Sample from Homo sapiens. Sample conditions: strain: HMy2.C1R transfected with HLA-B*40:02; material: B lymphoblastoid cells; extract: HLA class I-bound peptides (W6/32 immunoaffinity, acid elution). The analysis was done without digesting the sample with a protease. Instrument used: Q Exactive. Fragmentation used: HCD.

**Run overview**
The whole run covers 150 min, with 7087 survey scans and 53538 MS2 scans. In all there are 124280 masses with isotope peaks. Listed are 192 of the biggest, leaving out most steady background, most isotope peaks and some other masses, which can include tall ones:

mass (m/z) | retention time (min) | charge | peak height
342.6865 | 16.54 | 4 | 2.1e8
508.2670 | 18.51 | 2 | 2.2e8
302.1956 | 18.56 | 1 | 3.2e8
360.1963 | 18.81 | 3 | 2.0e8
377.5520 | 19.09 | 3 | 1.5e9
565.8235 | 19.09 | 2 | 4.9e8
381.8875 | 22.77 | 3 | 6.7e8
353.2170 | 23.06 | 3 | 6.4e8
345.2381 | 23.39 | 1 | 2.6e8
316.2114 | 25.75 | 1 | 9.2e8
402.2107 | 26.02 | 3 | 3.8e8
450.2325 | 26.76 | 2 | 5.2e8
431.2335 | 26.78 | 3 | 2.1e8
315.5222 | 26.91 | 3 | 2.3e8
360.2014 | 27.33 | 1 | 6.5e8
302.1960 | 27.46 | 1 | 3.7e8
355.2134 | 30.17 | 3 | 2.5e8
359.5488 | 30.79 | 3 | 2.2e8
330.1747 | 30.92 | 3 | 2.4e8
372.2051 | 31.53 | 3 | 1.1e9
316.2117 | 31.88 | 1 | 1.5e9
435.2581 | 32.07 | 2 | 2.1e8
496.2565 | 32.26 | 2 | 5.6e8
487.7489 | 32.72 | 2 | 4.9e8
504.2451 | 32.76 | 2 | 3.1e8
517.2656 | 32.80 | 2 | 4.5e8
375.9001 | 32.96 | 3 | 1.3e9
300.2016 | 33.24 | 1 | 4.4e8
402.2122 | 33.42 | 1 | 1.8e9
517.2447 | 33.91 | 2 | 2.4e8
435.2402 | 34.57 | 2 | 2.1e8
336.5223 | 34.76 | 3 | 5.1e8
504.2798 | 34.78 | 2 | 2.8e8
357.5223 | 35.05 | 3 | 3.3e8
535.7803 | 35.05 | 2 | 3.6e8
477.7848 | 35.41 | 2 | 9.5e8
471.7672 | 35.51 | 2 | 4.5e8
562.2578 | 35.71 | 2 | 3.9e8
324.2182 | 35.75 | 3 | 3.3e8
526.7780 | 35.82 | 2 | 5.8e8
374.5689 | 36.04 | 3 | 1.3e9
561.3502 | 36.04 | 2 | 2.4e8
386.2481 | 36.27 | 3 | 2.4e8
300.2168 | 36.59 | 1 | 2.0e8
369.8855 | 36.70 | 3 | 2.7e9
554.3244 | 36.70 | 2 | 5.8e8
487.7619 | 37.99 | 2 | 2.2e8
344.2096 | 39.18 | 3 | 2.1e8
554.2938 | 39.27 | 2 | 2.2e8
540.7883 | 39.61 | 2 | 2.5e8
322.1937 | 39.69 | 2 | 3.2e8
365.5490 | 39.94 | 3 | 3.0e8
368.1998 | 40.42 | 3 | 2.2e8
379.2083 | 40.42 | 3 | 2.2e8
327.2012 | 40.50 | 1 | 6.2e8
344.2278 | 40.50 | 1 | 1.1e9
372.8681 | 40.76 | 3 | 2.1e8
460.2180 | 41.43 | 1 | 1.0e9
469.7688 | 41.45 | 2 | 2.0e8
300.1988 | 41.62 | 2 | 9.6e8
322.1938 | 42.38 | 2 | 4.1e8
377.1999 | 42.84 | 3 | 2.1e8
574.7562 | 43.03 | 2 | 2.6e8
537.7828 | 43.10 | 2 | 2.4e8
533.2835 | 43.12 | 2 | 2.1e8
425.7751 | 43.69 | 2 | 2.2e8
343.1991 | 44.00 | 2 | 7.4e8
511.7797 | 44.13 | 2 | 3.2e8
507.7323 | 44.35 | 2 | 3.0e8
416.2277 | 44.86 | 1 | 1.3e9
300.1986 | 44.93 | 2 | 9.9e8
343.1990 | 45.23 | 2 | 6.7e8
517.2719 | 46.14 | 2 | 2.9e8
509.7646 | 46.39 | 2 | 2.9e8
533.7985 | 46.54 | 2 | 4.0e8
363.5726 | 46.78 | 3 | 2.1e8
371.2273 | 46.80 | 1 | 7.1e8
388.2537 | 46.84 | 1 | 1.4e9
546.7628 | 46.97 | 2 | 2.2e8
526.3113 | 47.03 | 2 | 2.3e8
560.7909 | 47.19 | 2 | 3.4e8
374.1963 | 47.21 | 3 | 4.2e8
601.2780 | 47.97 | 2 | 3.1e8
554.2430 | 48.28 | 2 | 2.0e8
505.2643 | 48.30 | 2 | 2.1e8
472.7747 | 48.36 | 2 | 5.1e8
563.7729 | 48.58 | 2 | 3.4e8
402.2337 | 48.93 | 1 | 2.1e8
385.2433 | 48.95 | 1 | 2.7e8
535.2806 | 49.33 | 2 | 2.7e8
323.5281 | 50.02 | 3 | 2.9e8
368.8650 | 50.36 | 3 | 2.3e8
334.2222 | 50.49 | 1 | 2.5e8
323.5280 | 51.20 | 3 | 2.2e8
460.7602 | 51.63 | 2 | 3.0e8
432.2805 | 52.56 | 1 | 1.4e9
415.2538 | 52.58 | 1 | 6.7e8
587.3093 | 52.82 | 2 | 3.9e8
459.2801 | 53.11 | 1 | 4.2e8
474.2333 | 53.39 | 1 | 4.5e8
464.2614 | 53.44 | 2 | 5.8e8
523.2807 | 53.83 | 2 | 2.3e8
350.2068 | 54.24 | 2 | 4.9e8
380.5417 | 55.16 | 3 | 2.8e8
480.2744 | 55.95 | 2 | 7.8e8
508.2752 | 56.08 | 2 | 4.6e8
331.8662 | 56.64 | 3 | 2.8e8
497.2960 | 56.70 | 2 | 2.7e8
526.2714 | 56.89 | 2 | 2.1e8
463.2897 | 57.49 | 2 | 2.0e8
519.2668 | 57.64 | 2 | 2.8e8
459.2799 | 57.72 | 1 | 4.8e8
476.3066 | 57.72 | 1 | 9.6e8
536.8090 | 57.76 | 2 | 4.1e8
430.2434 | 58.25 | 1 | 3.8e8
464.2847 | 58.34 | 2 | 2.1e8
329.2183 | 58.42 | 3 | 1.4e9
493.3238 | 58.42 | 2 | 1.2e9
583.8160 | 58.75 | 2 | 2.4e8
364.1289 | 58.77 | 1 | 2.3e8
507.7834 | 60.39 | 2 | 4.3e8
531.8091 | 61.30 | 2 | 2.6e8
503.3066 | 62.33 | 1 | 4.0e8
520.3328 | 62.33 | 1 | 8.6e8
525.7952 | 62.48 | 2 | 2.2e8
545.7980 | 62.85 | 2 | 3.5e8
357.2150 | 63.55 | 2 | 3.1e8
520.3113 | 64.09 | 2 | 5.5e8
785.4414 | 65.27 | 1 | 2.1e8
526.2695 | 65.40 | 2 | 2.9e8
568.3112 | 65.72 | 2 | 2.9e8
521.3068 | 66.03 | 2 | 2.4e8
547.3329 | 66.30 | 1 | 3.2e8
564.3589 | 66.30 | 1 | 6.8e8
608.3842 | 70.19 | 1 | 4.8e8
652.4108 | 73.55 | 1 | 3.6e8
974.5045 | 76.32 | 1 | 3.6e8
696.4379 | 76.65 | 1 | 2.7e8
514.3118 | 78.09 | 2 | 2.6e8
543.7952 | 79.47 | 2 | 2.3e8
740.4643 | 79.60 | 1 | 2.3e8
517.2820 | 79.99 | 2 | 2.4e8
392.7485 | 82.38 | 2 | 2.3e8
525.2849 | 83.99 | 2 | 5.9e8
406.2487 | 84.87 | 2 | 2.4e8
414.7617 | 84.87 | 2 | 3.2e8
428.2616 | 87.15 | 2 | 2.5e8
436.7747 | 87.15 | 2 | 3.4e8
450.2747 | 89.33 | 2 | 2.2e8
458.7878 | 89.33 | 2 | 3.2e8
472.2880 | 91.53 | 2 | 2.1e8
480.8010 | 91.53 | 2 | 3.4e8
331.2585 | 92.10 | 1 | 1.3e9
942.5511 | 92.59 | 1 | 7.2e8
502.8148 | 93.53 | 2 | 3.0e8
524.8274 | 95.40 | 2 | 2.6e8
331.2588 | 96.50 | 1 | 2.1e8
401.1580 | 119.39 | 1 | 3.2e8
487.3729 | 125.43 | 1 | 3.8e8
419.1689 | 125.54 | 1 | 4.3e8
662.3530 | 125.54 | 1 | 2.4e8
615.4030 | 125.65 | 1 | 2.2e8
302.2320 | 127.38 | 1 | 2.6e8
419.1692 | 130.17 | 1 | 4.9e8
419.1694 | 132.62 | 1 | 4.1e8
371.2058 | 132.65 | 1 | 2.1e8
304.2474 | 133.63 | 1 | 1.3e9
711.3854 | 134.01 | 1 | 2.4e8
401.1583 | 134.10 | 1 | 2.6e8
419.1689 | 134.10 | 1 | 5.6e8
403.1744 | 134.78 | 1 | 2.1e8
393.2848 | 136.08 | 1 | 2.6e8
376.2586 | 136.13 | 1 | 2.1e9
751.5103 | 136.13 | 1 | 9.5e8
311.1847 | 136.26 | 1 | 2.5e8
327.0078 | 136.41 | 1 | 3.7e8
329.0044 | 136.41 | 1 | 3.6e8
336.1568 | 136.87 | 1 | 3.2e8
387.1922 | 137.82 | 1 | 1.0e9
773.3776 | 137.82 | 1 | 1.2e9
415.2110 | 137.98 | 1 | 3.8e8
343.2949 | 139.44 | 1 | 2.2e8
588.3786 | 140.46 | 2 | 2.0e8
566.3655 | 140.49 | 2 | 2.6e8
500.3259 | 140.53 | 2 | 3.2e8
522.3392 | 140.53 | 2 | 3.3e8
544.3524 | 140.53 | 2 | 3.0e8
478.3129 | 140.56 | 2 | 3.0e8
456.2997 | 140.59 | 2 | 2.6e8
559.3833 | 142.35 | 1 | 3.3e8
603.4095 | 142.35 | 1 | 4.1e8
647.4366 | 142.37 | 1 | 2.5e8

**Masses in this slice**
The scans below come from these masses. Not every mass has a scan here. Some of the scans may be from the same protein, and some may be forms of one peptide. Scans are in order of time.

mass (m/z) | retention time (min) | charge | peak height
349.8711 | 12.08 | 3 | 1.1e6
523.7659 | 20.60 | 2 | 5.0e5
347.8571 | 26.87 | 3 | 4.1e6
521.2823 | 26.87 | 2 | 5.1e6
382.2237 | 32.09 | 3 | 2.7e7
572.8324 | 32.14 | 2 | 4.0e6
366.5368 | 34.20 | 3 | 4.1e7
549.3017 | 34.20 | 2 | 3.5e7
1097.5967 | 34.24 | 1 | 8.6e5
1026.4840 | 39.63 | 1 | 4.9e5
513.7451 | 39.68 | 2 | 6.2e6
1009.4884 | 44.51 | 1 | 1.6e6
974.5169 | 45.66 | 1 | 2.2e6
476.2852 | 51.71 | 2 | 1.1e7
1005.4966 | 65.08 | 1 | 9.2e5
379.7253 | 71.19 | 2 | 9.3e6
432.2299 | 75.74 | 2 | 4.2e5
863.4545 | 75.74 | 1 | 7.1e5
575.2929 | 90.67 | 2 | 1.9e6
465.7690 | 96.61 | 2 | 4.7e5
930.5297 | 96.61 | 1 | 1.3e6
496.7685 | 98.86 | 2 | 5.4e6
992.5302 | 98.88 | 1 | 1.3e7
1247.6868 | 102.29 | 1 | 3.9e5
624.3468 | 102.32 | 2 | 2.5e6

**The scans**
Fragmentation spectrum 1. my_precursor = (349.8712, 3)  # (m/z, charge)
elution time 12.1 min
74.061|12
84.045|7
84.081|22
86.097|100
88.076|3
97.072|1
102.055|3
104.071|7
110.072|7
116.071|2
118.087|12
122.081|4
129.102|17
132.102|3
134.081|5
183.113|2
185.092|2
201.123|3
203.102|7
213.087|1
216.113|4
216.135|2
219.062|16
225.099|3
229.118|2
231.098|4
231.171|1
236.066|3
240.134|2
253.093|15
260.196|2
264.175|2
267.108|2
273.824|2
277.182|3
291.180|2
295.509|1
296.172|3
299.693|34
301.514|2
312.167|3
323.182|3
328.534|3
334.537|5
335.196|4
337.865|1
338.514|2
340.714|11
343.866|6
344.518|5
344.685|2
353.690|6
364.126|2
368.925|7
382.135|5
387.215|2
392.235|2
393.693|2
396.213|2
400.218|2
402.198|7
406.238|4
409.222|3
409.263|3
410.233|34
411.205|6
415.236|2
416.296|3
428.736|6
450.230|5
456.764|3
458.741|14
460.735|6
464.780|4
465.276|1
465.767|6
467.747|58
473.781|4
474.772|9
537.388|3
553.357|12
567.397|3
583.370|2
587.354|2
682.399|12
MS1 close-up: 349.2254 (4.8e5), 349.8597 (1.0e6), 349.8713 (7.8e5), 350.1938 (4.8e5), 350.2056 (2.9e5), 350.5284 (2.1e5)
What each peak is: 118.087 (y1 +V) | 231.171 (y2 +I) | 409.263 (y7++) | 473.781 (y8++ +E) | 231.098 (b2 +TE) | 409.222 (b7++) | 465.767 (b8++ +I) | 464.780 (y8-H2O++) | 213.087 (b2-H2O) | 400.218 (b7-H2O++) | 456.764 (b8-H2O++) | 74.061 (a1) | 203.102 (a2) | 343.866 (p-H2O+++) | 84.045 (imm. E-H2O) | 84.081 (imm. K-NH3) | 86.097 (imm. L/I) | 102.055 (imm. E)
Peptide matches:
- TEKKDSKIV - 80%

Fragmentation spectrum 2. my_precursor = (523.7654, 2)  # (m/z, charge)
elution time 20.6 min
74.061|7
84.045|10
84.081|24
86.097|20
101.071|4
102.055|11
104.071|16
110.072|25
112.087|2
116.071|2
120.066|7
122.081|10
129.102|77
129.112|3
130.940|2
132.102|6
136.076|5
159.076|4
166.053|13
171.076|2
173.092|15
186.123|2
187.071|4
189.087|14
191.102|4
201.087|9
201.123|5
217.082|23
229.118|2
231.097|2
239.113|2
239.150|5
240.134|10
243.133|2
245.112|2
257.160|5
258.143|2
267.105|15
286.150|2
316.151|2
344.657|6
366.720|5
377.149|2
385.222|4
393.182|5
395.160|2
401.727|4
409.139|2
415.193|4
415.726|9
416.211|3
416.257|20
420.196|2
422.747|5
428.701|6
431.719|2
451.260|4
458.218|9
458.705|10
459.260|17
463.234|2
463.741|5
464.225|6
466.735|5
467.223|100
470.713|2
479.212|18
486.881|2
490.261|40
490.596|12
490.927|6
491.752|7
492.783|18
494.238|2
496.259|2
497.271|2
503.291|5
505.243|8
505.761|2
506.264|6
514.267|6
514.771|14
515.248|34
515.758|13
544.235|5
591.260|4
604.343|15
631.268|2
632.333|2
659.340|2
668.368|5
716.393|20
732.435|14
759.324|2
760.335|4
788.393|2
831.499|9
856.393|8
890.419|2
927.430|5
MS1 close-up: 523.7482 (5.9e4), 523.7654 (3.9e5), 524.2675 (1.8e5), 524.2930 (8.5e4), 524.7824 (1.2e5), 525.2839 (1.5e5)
What each peak is: 132.102 (y1 +L) | 416.257 (y3 +QR) | 503.291 (y4 +S) | 632.333 (y5 +E) | 890.419 (y7 +EE) | 286.150 (b2 +RE) | 415.193 (b3 +E) | 544.235 (b4 +E) | 631.268 (b5 +S) | 759.324 (b6 +Q) | 458.218 (b7++ +R) | 129.112 (a1) | 515.248 (p-NH3++) | 84.045 (imm. E-H2O) | 86.097 (imm. L/I) | 101.071 (imm. Q) | 102.055 (imm. E) | 112.087 (imm. R-NH3)
Peptide matches:
- REEESQRL - 90%
Likely also present: SEVKSRQTL, charge 2, m/z 524.29; its peaks: 217.082 (b2) | 316.151 (b3) | 604.343 (y5) | 732.435 (y6) | 831.499 (y7)

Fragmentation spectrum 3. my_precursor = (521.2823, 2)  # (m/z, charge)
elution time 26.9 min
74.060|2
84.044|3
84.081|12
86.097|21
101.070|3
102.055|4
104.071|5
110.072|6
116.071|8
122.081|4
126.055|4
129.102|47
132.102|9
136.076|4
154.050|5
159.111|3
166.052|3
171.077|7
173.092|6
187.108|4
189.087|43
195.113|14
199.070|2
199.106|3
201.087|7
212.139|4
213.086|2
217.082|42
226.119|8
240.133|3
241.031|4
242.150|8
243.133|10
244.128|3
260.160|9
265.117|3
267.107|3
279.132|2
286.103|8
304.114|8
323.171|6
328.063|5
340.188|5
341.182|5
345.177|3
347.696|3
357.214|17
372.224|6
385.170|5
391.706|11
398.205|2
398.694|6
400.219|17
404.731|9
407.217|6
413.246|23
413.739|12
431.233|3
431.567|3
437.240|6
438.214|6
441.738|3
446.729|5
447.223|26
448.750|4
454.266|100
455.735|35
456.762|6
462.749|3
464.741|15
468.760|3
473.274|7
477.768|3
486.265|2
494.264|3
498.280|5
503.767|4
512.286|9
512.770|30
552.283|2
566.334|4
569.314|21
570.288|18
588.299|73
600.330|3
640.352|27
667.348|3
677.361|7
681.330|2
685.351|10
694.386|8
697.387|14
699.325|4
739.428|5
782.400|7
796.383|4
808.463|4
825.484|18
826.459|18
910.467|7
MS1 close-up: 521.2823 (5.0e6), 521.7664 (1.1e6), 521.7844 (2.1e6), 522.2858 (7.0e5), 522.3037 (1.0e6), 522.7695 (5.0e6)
What each peak is: 132.102 (y1 +L) | 260.160 (y2 +Q) | 357.214 (y3 +P) | 454.266 (y4 +P) | 697.387 (y6 +KD) | 825.484 (y7 +K) | 413.246 (y7++) | 477.768 (y8++ +E) | 217.082 (b2 +SE) | 345.177 (b3 +K) | 473.274 (b4 +K) | 588.299 (b5 +D) | 685.351 (b6 +P) | 782.400 (b7 +P) | 391.706 (b7++) | 910.467 (b8 +Q) | 455.735 (b8++) | 242.150 (y2-H2O) | 243.133 (y2-NH3) | 340.188 (y3-NH3) | 437.240 (y4-NH3) | 808.463 (y7-NH3) | 404.731 (y7-NH3++) | 468.760 (y8-H2O++) | 199.070 (b2-H2O) | 570.288 (b5-H2O) | 446.729 (b8-H2O++) | 447.223 (b8-NH3++) | 189.087 (a2) | 512.770 (p-NH3++) | 195.113 (internal PP) | 213.086 (internal DP) | 226.119 (internal PQ) | 244.128 (internal KD) | 323.171 (internal PPQ) | 341.182 (internal KDP) | 372.224 (internal KKD) | 84.044 (imm. E-H2O) | 84.081 (imm. K-NH3) | 86.097 (imm. L/I) | 101.070 (imm. Q) | 102.055 (imm. E)
Peptide matches:
- SEKKDPPQL - 99%
Likely also present: SESVAGSHRL, charge 2, m/z 521.77; its peaks: 304.114 (b3) | 569.314 (y5) | 640.352 (y6) | 826.459 (y8)

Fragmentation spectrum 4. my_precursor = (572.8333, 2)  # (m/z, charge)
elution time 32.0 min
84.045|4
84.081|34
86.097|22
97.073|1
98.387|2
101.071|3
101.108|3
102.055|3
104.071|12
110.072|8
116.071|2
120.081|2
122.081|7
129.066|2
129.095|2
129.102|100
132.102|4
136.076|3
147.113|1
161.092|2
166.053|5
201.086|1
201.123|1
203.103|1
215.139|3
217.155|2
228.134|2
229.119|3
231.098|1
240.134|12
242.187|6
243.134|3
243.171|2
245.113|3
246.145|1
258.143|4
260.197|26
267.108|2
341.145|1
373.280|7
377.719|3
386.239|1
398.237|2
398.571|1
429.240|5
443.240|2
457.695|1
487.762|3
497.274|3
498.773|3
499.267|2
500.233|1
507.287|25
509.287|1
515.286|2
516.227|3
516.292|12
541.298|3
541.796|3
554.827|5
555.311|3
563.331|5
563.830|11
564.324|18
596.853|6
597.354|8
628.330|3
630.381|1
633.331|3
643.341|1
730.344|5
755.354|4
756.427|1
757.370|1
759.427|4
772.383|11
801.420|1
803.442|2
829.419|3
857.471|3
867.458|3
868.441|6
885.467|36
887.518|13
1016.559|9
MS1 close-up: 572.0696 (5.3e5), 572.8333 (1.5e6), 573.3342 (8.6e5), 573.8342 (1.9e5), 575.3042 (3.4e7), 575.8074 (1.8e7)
What each peak is: 132.102 (y1 +L) | 260.197 (y2 +K) | 373.280 (y3 +I) | 630.381 (y5 +QE) | 759.427 (y6 +E) | 887.518 (y7 +K) | 1016.559 (y8 +E) | 258.143 (b2 +KE) | 386.239 (b3 +K) | 515.286 (b4 +E) | 643.341 (b5 +Q) | 772.383 (b6 +E) | 885.467 (b7 +I) | 443.240 (b7++) | 507.287 (b8++ +K) | 242.187 (y2-H2O) | 243.171 (y2-NH3) | 240.134 (b2-H2O) | 497.274 (b4-H2O) | 755.354 (b6-NH3) | 867.458 (b7-H2O) | 868.441 (b7-NH3) | 498.773 (b8-NH3++) | 101.108 (a1) | 857.471 (a7) | 563.830 (p-H2O++) | 564.324 (p-NH3++) | 215.139 (internal EI-CO) | 243.134 (internal EI) | 500.233 (internal EQEI) | 84.045 (imm. E-H2O) | 84.081 (imm. K-NH3) | 86.097 (imm. L/I) | 101.071 (imm. Q) | 102.055 (imm. E)
Peptide matches:
- KEKEQEIKL - 99%

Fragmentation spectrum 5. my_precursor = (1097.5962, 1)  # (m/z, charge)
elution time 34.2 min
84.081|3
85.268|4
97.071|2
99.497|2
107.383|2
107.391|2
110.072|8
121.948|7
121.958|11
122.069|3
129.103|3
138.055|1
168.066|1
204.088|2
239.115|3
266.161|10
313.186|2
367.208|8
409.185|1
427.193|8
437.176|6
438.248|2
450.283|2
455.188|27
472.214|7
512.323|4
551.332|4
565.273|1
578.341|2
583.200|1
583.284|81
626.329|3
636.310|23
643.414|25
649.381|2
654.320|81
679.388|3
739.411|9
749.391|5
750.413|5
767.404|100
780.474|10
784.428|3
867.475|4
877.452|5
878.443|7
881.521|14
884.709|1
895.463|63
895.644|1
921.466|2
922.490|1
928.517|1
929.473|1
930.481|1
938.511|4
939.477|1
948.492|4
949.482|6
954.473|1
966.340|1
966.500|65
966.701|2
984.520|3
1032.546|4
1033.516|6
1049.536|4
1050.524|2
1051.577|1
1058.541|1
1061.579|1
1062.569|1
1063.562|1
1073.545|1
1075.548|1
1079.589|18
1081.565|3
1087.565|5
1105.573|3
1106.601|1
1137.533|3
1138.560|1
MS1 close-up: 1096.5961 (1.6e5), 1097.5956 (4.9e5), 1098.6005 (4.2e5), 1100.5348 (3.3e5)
What each peak is: 643.414 (y6) | 780.474 (y7 +H) | 881.521 (y8 +T) | 455.188 (b4) | 583.284 (b5 +K) | 654.320 (b6 +A) | 767.404 (b7 +I) | 895.463 (b8 +Q) | 966.500 (b9 +A) | 313.186 (y3-H2O) | 565.273 (b5-H2O) | 636.310 (b6-H2O) | 749.391 (b7-H2O) | 877.452 (b8-H2O) | 878.443 (b8-NH3) | 948.492 (b9-H2O) | 949.482 (b9-NH3) | 427.193 (a4) | 626.329 (a6) | 739.411 (a7) | 867.475 (a8) | 938.511 (a9) | 1079.589 (p-H2O) | 239.115 (internal TH) | 266.161 (internal HK) | 367.208 (internal THK) | 438.248 (internal THKA) | 450.283 (internal HKAI) | 84.081 (imm. K-NH3) | 110.072 (imm. H)
Peptide matches:
- SETHKAIQAL - 99%

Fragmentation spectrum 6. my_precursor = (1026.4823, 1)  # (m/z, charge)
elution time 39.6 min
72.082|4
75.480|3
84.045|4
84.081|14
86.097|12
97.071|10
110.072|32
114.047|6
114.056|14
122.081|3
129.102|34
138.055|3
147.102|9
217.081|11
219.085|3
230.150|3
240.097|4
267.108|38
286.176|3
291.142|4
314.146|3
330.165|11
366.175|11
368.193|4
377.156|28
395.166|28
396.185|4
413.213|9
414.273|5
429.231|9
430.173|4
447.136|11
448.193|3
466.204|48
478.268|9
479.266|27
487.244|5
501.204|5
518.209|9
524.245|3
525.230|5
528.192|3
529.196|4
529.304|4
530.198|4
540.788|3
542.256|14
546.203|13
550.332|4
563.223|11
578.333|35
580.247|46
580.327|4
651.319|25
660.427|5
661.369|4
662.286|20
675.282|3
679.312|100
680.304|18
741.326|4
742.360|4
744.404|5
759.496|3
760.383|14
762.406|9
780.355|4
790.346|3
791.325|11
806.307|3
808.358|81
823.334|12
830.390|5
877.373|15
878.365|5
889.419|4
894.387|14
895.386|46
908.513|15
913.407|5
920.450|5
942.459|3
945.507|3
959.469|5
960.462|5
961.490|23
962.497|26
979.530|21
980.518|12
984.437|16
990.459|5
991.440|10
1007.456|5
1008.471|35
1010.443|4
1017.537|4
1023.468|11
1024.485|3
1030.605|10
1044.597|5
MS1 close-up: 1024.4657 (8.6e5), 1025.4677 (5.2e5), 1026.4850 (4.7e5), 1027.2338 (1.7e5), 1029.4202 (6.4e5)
What each peak is: 760.383 (y7) | 889.419 (y8 +E) | 267.108 (b2 +HE) | 395.166 (b3 +Q) | 466.204 (b4 +A) | 580.247 (b5 +N) | 679.312 (b6 +V) | 808.358 (b7 +E) | 895.386 (b8 +S) | 330.165 (y3-H2O) | 429.231 (y4-H2O) | 448.193 (b4-H2O) | 563.223 (b5-NH3) | 662.286 (b6-NH3) | 790.346 (b7-H2O) | 791.325 (b7-NH3) | 877.373 (b8-H2O) | 878.365 (b8-NH3) | 651.319 (a6) | 1008.471 (p-H2O) | 217.081 (internal ES) | 314.146 (internal QAN) | 413.213 (internal QANV) | 72.082 (imm. V) | 84.045 (imm. E-H2O) | 86.097 (imm. L/I) | 110.072 (imm. H)
Peptide matches:
- HEQANVESL - 99%

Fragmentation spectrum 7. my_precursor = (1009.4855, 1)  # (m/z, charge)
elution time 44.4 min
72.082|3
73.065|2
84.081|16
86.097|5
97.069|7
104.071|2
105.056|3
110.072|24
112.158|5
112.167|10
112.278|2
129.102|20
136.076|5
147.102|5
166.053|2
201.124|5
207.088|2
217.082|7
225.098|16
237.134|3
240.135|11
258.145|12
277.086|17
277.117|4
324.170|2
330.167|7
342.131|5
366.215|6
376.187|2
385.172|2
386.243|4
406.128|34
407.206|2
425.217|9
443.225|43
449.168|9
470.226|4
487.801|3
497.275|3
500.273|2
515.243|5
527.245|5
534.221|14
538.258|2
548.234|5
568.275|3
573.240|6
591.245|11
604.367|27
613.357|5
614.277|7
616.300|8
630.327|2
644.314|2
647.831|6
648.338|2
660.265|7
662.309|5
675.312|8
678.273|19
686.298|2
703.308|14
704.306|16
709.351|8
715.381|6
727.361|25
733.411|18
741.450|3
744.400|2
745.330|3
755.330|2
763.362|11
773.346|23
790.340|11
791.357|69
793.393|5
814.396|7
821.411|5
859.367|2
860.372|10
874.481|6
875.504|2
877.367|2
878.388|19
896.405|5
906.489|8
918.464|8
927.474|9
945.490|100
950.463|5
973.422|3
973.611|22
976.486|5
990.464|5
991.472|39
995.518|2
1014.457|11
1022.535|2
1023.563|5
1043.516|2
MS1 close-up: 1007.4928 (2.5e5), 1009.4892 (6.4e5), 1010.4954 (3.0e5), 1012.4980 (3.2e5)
What each peak is: 604.367 (y6) | 733.411 (y7 +E) | 277.086 (b2 +M[+15.9949]E) | 406.128 (b3 +E) | 534.221 (b4 +K) | 591.245 (b5 +G) | 678.273 (b6 +S) | 791.357 (b7 +I) | 878.388 (b8 +S) | 201.124 (y2-H2O) | 342.131 (b3-CH4SO) | 470.226 (b4-CH4SO) | 527.245 (b5-CH4SO) | 573.240 (b5-H2O) | 614.277 (b6-CH4SO) | 660.265 (b6-H2O) | 727.361 (b7-CH4SO) | 773.346 (b7-H2O) | 814.396 (b8-CH4SO) | 860.372 (b8-H2O) | 763.362 (a7) | 945.490 (p-CH4SO) | 991.472 (p-H2O) | 240.135 (internal GSI-H2O) | 258.145 (internal GSI) | 386.243 (internal KGSI) | 84.081 (imm. K-NH3) | 86.097 (imm. L/I)
Peptide matches:
- M[+15.9949]EEKGSISL - 99%
Likely also present: SEYSVHSSL, charge 1, m/z 1008.46; its peaks: 217.082 (b2) | 443.225 (y4) | 703.308 (b6) | 790.340 (b7) | 877.367 (b8)

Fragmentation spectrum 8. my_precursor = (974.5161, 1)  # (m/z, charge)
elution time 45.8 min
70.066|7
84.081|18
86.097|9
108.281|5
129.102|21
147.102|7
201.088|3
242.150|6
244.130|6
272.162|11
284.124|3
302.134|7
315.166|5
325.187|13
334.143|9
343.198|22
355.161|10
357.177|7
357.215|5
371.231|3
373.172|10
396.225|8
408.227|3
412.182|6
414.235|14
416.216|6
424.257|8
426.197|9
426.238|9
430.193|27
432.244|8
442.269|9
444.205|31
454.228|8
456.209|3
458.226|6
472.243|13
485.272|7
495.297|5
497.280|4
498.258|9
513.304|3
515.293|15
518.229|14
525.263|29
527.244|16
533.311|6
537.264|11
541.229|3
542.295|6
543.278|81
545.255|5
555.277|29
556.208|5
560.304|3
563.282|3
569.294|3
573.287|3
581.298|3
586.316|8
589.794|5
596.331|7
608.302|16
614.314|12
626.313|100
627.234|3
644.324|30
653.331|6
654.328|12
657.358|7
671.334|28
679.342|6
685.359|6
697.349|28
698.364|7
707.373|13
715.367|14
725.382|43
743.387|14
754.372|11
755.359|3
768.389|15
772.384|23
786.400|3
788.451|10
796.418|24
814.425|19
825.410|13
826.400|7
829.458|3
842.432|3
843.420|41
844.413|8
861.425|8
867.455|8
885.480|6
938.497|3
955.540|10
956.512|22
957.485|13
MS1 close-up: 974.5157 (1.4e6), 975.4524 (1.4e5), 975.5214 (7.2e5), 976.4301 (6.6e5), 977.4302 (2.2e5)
What each peak is: 432.244 (y4) | 788.451 (y7 +KDI) | 315.166 (b3 +GEK) | 430.193 (b4 +D) | 543.278 (b5 +I) | 671.334 (b6 +Q) | 772.384 (b7 +T) | 843.420 (b8 +A) | 414.235 (y4-H2O) | 412.182 (b4-H2O) | 525.263 (b5-H2O) | 653.331 (b6-H2O) | 754.372 (b7-H2O) | 755.359 (b7-NH3) | 825.410 (b8-H2O) | 826.400 (b8-NH3) | 956.512 (p-H2O) | 957.485 (p-NH3) | 325.187 (internal IQT-H2O) | 343.198 (internal IQT) | 355.161 (internal EKD-H2O) | 357.177 (internal DIQ) | 357.215 (internal KDI) | 373.172 (internal EKD) | 458.226 (internal DIQT) | 485.272 (internal KDIQ) | 84.081 (imm. K-NH3) | 86.097 (imm. L/I)
Peptide matches:
- GEKDIQTAL - 99%

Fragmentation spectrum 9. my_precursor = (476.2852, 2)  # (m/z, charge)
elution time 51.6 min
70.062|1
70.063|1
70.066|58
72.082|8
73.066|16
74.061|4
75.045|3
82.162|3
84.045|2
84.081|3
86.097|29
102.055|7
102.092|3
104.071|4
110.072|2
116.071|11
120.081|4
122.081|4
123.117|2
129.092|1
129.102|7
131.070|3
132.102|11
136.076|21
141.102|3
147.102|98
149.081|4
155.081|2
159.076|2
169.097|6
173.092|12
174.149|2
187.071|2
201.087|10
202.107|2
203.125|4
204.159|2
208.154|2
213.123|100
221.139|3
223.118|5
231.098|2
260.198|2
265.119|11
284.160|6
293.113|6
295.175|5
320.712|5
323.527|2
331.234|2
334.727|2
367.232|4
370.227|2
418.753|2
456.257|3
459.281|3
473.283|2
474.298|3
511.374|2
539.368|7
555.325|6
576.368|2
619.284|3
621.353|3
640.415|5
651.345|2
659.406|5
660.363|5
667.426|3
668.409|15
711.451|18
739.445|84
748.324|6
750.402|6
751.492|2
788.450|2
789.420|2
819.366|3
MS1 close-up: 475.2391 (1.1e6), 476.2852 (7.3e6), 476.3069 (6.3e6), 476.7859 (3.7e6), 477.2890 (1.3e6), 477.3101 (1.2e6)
What each peak is: 116.071 (y1 +P) | 213.123 (y2 +P) | 284.160 (y3 +A) | 201.087 (b2 +AE) | 456.257 (b4 +VR) | 555.325 (b5 +V) | 668.409 (b6 +I) | 739.445 (b7 +A) | 370.227 (b7++) | 418.753 (b8++ +P) | 173.092 (a2) | 640.415 (a6) | 711.451 (a7) | 141.102 (internal AP-CO) | 169.097 (internal AP) | 70.066 (imm. P) | 72.082 (imm. V) | 84.045 (imm. E-H2O) | 86.097 (imm. L/I) | 102.055 (imm. E)
Peptide matches:
- AEVRVIAPP - 99%

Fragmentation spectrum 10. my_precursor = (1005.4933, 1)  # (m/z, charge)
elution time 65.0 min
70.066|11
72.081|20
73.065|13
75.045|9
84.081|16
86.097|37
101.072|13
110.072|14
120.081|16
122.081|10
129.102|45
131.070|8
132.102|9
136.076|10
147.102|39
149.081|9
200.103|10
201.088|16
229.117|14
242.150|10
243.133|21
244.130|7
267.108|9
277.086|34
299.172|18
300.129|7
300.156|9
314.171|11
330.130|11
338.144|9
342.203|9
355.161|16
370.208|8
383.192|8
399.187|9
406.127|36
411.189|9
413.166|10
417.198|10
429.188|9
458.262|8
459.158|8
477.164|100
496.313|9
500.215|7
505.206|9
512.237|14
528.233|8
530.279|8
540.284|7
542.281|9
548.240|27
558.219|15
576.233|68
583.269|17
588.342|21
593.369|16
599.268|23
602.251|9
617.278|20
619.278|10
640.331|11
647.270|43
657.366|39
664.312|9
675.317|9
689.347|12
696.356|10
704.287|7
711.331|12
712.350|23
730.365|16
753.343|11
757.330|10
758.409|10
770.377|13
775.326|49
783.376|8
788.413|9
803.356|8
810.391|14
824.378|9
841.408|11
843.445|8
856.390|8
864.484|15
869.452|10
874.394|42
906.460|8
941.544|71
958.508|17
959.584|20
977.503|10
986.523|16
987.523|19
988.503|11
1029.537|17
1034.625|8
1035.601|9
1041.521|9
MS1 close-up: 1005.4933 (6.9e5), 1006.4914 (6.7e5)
What each peak is: 132.102 (y1 +L) | 277.086 (b2 +M[+15.9949]E) | 406.127 (b3 +E) | 477.164 (b4 +A) | 576.233 (b5 +V) | 647.270 (b6 +A) | 775.326 (b7 +Q) | 874.394 (b8 +V) | 413.166 (b4-CH4SO) | 459.158 (b4-H2O) | 512.237 (b5-CH4SO) | 558.219 (b5-H2O) | 583.269 (b6-CH4SO) | 711.331 (b7-CH4SO) | 856.390 (b8-H2O) | 548.240 (a5) | 619.278 (a6) | 242.150 (internal AVA) | 299.172 (internal VAQ) | 300.156 (internal EAV) | 330.130 (internal EEA) | 370.208 (internal AVAQ) | 72.081 (imm. V) | 86.097 (imm. L/I) | 101.072 (imm. Q)
Peptide matches:
- M[+15.9949]EEAVAQVL - 99%

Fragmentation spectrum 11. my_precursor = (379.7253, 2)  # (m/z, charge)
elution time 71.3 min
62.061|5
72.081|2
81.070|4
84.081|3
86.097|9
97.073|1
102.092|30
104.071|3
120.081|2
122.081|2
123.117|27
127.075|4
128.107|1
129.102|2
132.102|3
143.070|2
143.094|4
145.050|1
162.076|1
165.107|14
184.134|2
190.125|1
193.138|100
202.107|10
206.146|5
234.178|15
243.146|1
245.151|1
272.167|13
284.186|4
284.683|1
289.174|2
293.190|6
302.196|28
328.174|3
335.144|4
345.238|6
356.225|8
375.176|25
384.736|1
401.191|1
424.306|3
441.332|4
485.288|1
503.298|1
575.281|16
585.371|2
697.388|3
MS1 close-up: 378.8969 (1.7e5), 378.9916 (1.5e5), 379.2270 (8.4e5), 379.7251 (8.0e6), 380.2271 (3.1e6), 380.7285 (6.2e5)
What each peak is: none
Peptide matches: no peptide assigned

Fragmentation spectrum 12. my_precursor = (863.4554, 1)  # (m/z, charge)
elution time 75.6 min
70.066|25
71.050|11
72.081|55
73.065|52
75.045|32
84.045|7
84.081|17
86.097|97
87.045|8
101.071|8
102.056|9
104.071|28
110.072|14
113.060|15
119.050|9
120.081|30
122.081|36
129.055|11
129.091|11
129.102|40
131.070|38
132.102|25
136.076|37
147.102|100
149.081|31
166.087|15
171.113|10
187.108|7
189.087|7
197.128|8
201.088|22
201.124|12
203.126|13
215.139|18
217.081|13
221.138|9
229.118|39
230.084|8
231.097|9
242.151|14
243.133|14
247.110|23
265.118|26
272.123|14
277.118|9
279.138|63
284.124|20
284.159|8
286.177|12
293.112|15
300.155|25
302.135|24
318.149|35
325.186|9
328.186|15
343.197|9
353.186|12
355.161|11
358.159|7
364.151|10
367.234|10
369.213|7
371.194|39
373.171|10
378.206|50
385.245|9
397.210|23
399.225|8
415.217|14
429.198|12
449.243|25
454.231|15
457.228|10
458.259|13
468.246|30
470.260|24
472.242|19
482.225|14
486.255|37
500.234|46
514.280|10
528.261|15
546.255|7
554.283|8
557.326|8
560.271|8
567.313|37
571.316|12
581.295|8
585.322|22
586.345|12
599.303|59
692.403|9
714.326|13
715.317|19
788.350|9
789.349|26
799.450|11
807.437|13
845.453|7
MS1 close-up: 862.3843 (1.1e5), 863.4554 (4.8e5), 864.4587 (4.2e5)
What each peak is: 132.102 (y1 +L) | 279.138 (y2 +M[+15.9949]) | 378.206 (y3 +V) | 449.243 (y4 +A) | 201.088 (b2 +AE) | 302.135 (b3 +T) | 415.217 (b4 +I) | 486.255 (b5 +A) | 585.322 (b6 +V) | 215.139 (y2-CH4SO) | 385.245 (y4-CH4SO) | 397.210 (b4-H2O) | 468.246 (b5-H2O) | 567.313 (b6-H2O) | 458.259 (a5) | 557.326 (a6) | 286.177 (internal TIA) | 318.149 (internal AVM[+15.9949]) | 72.081 (imm. V) | 84.045 (imm. E-H2O) | 86.097 (imm. L/I) | 102.056 (imm. E)
Peptide matches:
- AETIAVM[+15.9949]L - 99%

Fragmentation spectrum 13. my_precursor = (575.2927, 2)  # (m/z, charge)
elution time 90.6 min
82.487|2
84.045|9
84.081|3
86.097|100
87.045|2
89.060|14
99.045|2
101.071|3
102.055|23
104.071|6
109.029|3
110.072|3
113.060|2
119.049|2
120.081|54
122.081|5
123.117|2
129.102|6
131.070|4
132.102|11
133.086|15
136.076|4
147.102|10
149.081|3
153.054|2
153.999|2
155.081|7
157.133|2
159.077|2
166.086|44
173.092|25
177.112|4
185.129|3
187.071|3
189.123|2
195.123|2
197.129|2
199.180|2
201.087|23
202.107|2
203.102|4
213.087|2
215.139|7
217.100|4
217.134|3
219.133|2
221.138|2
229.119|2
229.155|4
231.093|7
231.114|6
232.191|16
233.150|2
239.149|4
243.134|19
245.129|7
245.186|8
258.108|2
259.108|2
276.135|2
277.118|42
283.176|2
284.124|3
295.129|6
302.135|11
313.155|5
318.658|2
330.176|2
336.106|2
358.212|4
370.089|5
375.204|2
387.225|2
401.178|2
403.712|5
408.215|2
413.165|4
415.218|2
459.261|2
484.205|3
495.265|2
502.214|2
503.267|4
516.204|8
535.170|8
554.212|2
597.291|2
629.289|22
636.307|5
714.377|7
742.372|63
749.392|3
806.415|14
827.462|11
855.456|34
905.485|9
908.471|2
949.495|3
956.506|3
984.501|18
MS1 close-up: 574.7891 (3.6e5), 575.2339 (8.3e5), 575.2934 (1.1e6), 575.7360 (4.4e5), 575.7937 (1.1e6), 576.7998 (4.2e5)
What each peak is: 166.086 (y1 +F) | 295.129 (y2 +E) | 408.215 (y3 +I) | 401.178 (b3 +RED) | 516.204 (b4 +D) | 629.289 (b5 +L) | 742.372 (b6 +I) | 855.456 (b7 +I) | 984.501 (b8 +E) | 277.118 (y2-H2O) | 714.377 (a6) | 827.462 (a7) | 956.506 (a8) | 215.139 (internal IE-CO) | 229.119 (internal DL) | 243.134 (internal IE) | 84.045 (imm. E-H2O) | 86.097 (imm. L/I) | 102.055 (imm. E) | 120.081 (imm. F)
Peptide matches:
- REDDLIIEF - 99%

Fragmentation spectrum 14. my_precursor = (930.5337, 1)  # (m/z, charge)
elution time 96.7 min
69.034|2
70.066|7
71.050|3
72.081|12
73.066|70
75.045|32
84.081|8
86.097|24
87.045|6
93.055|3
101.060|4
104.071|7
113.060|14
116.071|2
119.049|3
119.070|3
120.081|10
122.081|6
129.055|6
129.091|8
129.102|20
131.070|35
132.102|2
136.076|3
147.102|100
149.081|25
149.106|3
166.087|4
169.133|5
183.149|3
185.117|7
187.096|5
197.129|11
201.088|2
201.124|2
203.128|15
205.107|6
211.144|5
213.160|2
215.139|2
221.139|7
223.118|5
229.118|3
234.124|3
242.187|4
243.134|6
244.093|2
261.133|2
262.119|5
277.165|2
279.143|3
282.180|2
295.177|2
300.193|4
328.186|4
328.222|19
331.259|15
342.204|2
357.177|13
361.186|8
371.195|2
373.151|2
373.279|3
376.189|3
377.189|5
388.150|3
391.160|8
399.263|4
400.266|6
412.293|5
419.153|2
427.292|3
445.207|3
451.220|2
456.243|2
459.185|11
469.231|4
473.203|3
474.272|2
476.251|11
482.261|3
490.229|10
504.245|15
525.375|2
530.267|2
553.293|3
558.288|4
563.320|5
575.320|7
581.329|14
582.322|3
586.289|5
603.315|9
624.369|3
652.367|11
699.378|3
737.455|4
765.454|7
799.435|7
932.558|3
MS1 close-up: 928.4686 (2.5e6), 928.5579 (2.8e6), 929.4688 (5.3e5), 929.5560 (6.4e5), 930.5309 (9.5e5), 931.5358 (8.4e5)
What each peak is: 132.102 (y1 +L) | 328.222 (y3 +PV) | 427.292 (y4 +V) | 243.134 (b2 +IE) | 357.177 (b3 +N) | 504.245 (b4 +F) | 603.315 (b5 +V) | 799.435 (b7 +PV) | 213.160 (y2-H2O) | 586.289 (b5-NH3) | 215.139 (a2) | 476.251 (a4) | 575.320 (a5) | 70.066 (imm. P) | 72.081 (imm. V) | 86.097 (imm. L/I) | 120.081 (imm. F)
Peptide matches:
- IENFVPVL - 99%

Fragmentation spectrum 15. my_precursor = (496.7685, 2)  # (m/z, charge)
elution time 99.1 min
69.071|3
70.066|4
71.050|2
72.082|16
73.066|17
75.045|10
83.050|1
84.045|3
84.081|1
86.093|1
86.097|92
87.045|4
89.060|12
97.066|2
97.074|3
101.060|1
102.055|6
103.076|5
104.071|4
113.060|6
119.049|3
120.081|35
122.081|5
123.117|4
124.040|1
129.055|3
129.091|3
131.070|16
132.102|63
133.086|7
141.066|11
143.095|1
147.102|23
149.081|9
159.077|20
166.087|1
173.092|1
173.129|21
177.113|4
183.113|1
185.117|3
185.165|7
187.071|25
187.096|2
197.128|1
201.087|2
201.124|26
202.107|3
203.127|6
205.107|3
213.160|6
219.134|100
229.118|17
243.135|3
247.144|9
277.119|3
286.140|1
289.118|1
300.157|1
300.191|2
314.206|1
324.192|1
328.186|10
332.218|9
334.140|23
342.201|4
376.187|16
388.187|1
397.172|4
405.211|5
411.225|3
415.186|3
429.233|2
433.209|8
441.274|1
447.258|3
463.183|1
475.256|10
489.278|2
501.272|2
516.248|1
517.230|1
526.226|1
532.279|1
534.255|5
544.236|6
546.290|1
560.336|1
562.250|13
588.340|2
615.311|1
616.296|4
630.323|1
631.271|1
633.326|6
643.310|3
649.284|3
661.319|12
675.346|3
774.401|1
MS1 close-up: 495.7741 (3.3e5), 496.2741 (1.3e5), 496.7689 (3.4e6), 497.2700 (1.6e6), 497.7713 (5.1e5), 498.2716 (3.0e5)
What each peak is: 132.102 (y1 +L) | 219.134 (y2 +S) | 332.218 (y3 +I) | 187.071 (b2 +GE) | 334.140 (b3 +F) | 433.209 (b4 +V) | 562.250 (b5 +E) | 661.319 (b6 +V) | 774.401 (b7 +I) | 201.124 (y2-H2O) | 314.206 (y3-H2O) | 544.236 (b5-H2O) | 643.310 (b6-H2O) | 159.077 (a2) | 405.211 (a4) | 534.255 (a5) | 633.326 (a6) | 185.165 (internal VI-CO) | 213.160 (internal VI) | 229.118 (internal VE) | 247.144 (internal FV) | 277.119 (internal EF) | 300.191 (internal VIS) | 324.192 (internal EVI-H2O) | 328.186 (internal VEV) | 342.201 (internal EVI) | 376.187 (internal EFV) | 429.233 (internal EVIS) | 441.274 (internal VEVI) | 475.256 (internal FVEV) | 72.082 (imm. V) | 84.045 (imm. E-H2O) | 86.097 (imm. L/I) | 102.055 (imm. E) | 120.081 (imm. F)
Peptide matches:
- GEFVEVISL - 99%

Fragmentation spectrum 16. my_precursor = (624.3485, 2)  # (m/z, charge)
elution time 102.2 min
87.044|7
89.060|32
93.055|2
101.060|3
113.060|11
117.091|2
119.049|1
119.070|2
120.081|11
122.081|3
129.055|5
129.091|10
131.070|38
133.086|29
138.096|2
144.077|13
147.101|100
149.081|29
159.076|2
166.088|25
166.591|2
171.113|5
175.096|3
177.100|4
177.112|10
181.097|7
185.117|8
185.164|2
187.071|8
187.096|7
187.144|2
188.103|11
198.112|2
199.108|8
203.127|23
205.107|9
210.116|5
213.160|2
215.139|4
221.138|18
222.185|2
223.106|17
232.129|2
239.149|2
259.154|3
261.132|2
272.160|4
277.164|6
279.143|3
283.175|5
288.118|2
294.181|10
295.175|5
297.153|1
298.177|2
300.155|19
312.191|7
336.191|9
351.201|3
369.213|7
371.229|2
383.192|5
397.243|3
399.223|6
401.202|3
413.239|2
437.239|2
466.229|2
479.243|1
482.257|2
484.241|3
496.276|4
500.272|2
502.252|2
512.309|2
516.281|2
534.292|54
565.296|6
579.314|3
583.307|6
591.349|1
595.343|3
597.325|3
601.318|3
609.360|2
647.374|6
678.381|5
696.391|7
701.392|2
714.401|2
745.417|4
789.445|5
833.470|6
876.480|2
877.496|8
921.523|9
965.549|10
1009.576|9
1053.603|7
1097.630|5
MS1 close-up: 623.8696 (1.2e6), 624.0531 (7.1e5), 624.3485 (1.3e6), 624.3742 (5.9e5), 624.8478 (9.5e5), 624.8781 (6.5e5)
What each peak is: 166.088 (y1 +F) | 223.106 (y2 +G) | 336.191 (y3 +I) | 437.239 (y4 +T) | 534.292 (y5 +P) | 647.374 (y6 +I) | 187.071 (b2 +GE) | 300.155 (b3 +I) | 399.223 (b4 +V) | 500.272 (b5 +T) | 601.318 (b6 +T) | 714.401 (b7 +I) | 516.281 (y5-H2O) | 482.257 (b5-H2O) | 583.307 (b6-H2O) | 696.391 (b7-H2O) | 159.076 (a2) | 272.160 (a3) | 371.229 (a4) | 294.181 (internal TIP-H2O) | 312.191 (internal TIP) | 369.213 (internal PTIG) | 413.239 (internal TTIP) | 120.081 (imm. F)
Peptide matches:
- GEIVTTIPTIGF - 99%

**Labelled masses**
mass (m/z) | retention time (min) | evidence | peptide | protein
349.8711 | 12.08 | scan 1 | TEKKDSKIV (uncertain) | DNTTIP2, if the peptide is right
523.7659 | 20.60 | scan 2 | REEESQRL | CEP164
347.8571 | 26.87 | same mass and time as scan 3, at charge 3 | SEKKDPPQL | KIAA0586
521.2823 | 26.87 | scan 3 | SEKKDPPQL | KIAA0586
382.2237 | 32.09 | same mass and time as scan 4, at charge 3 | KEKEQEIKL | HERC1
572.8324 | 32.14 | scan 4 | KEKEQEIKL | HERC1
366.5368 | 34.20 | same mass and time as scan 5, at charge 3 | SETHKAIQAL | PUF60
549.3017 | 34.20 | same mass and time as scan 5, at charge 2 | SETHKAIQAL | PUF60
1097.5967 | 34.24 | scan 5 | SETHKAIQAL | PUF60
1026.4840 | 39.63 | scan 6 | HEQANVESL | DNTTIP2
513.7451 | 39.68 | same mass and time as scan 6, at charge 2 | HEQANVESL | DNTTIP2
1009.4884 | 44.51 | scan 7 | M[+15.9949]EEKGSISL | HERC1
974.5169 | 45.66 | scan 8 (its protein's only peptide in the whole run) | GEKDIQTAL | PLEKHA8P1 (or a close relative) (rests on one peptide)
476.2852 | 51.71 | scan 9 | AEVRVIAPP | LRRC20
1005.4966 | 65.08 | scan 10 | M[+15.9949]EEAVAQVL | CEP164
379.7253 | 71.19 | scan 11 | unassigned | -
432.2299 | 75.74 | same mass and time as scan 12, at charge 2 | AETIAVM[+15.9949]L | KIAA0586
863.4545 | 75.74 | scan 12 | AETIAVM[+15.9949]L | KIAA0586
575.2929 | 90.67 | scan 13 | REDDLIIEF | HUWE1
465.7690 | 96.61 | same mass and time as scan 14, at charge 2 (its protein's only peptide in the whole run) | IENFVPVL | FLII (rests on one peptide)
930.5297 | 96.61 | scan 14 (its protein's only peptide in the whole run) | IENFVPVL | FLII (rests on one peptide)
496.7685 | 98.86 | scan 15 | GEFVEVISL | NUDT5
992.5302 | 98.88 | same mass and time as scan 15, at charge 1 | GEFVEVISL | NUDT5
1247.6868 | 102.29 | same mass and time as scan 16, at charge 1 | GEIVTTIPTIGF | ARF1 (or a close relative)
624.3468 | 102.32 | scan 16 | GEIVTTIPTIGF | ARF1 (or a close relative)

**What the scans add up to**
- Scans 2 and 10: 2 peptides of Centrosomal protein of 164 kDa (CEP164, Q9UPV0). These scans cover residues 595-603 and 663-670 of its 1460 residues.
- Scans 3 and 12: 2 peptides of Protein TALPID3 (KIAA0586, Q9BVV6). These scans cover residues 788-796 and 999-1006 of its 1533 residues.
- Scans 4 and 7: 2 peptides of Probable E3 ubiquitin-protein ligase HERC1 (HERC1, Q15751). These scans cover residues 1651-1659 and 2007-2015 of its 4861 residues.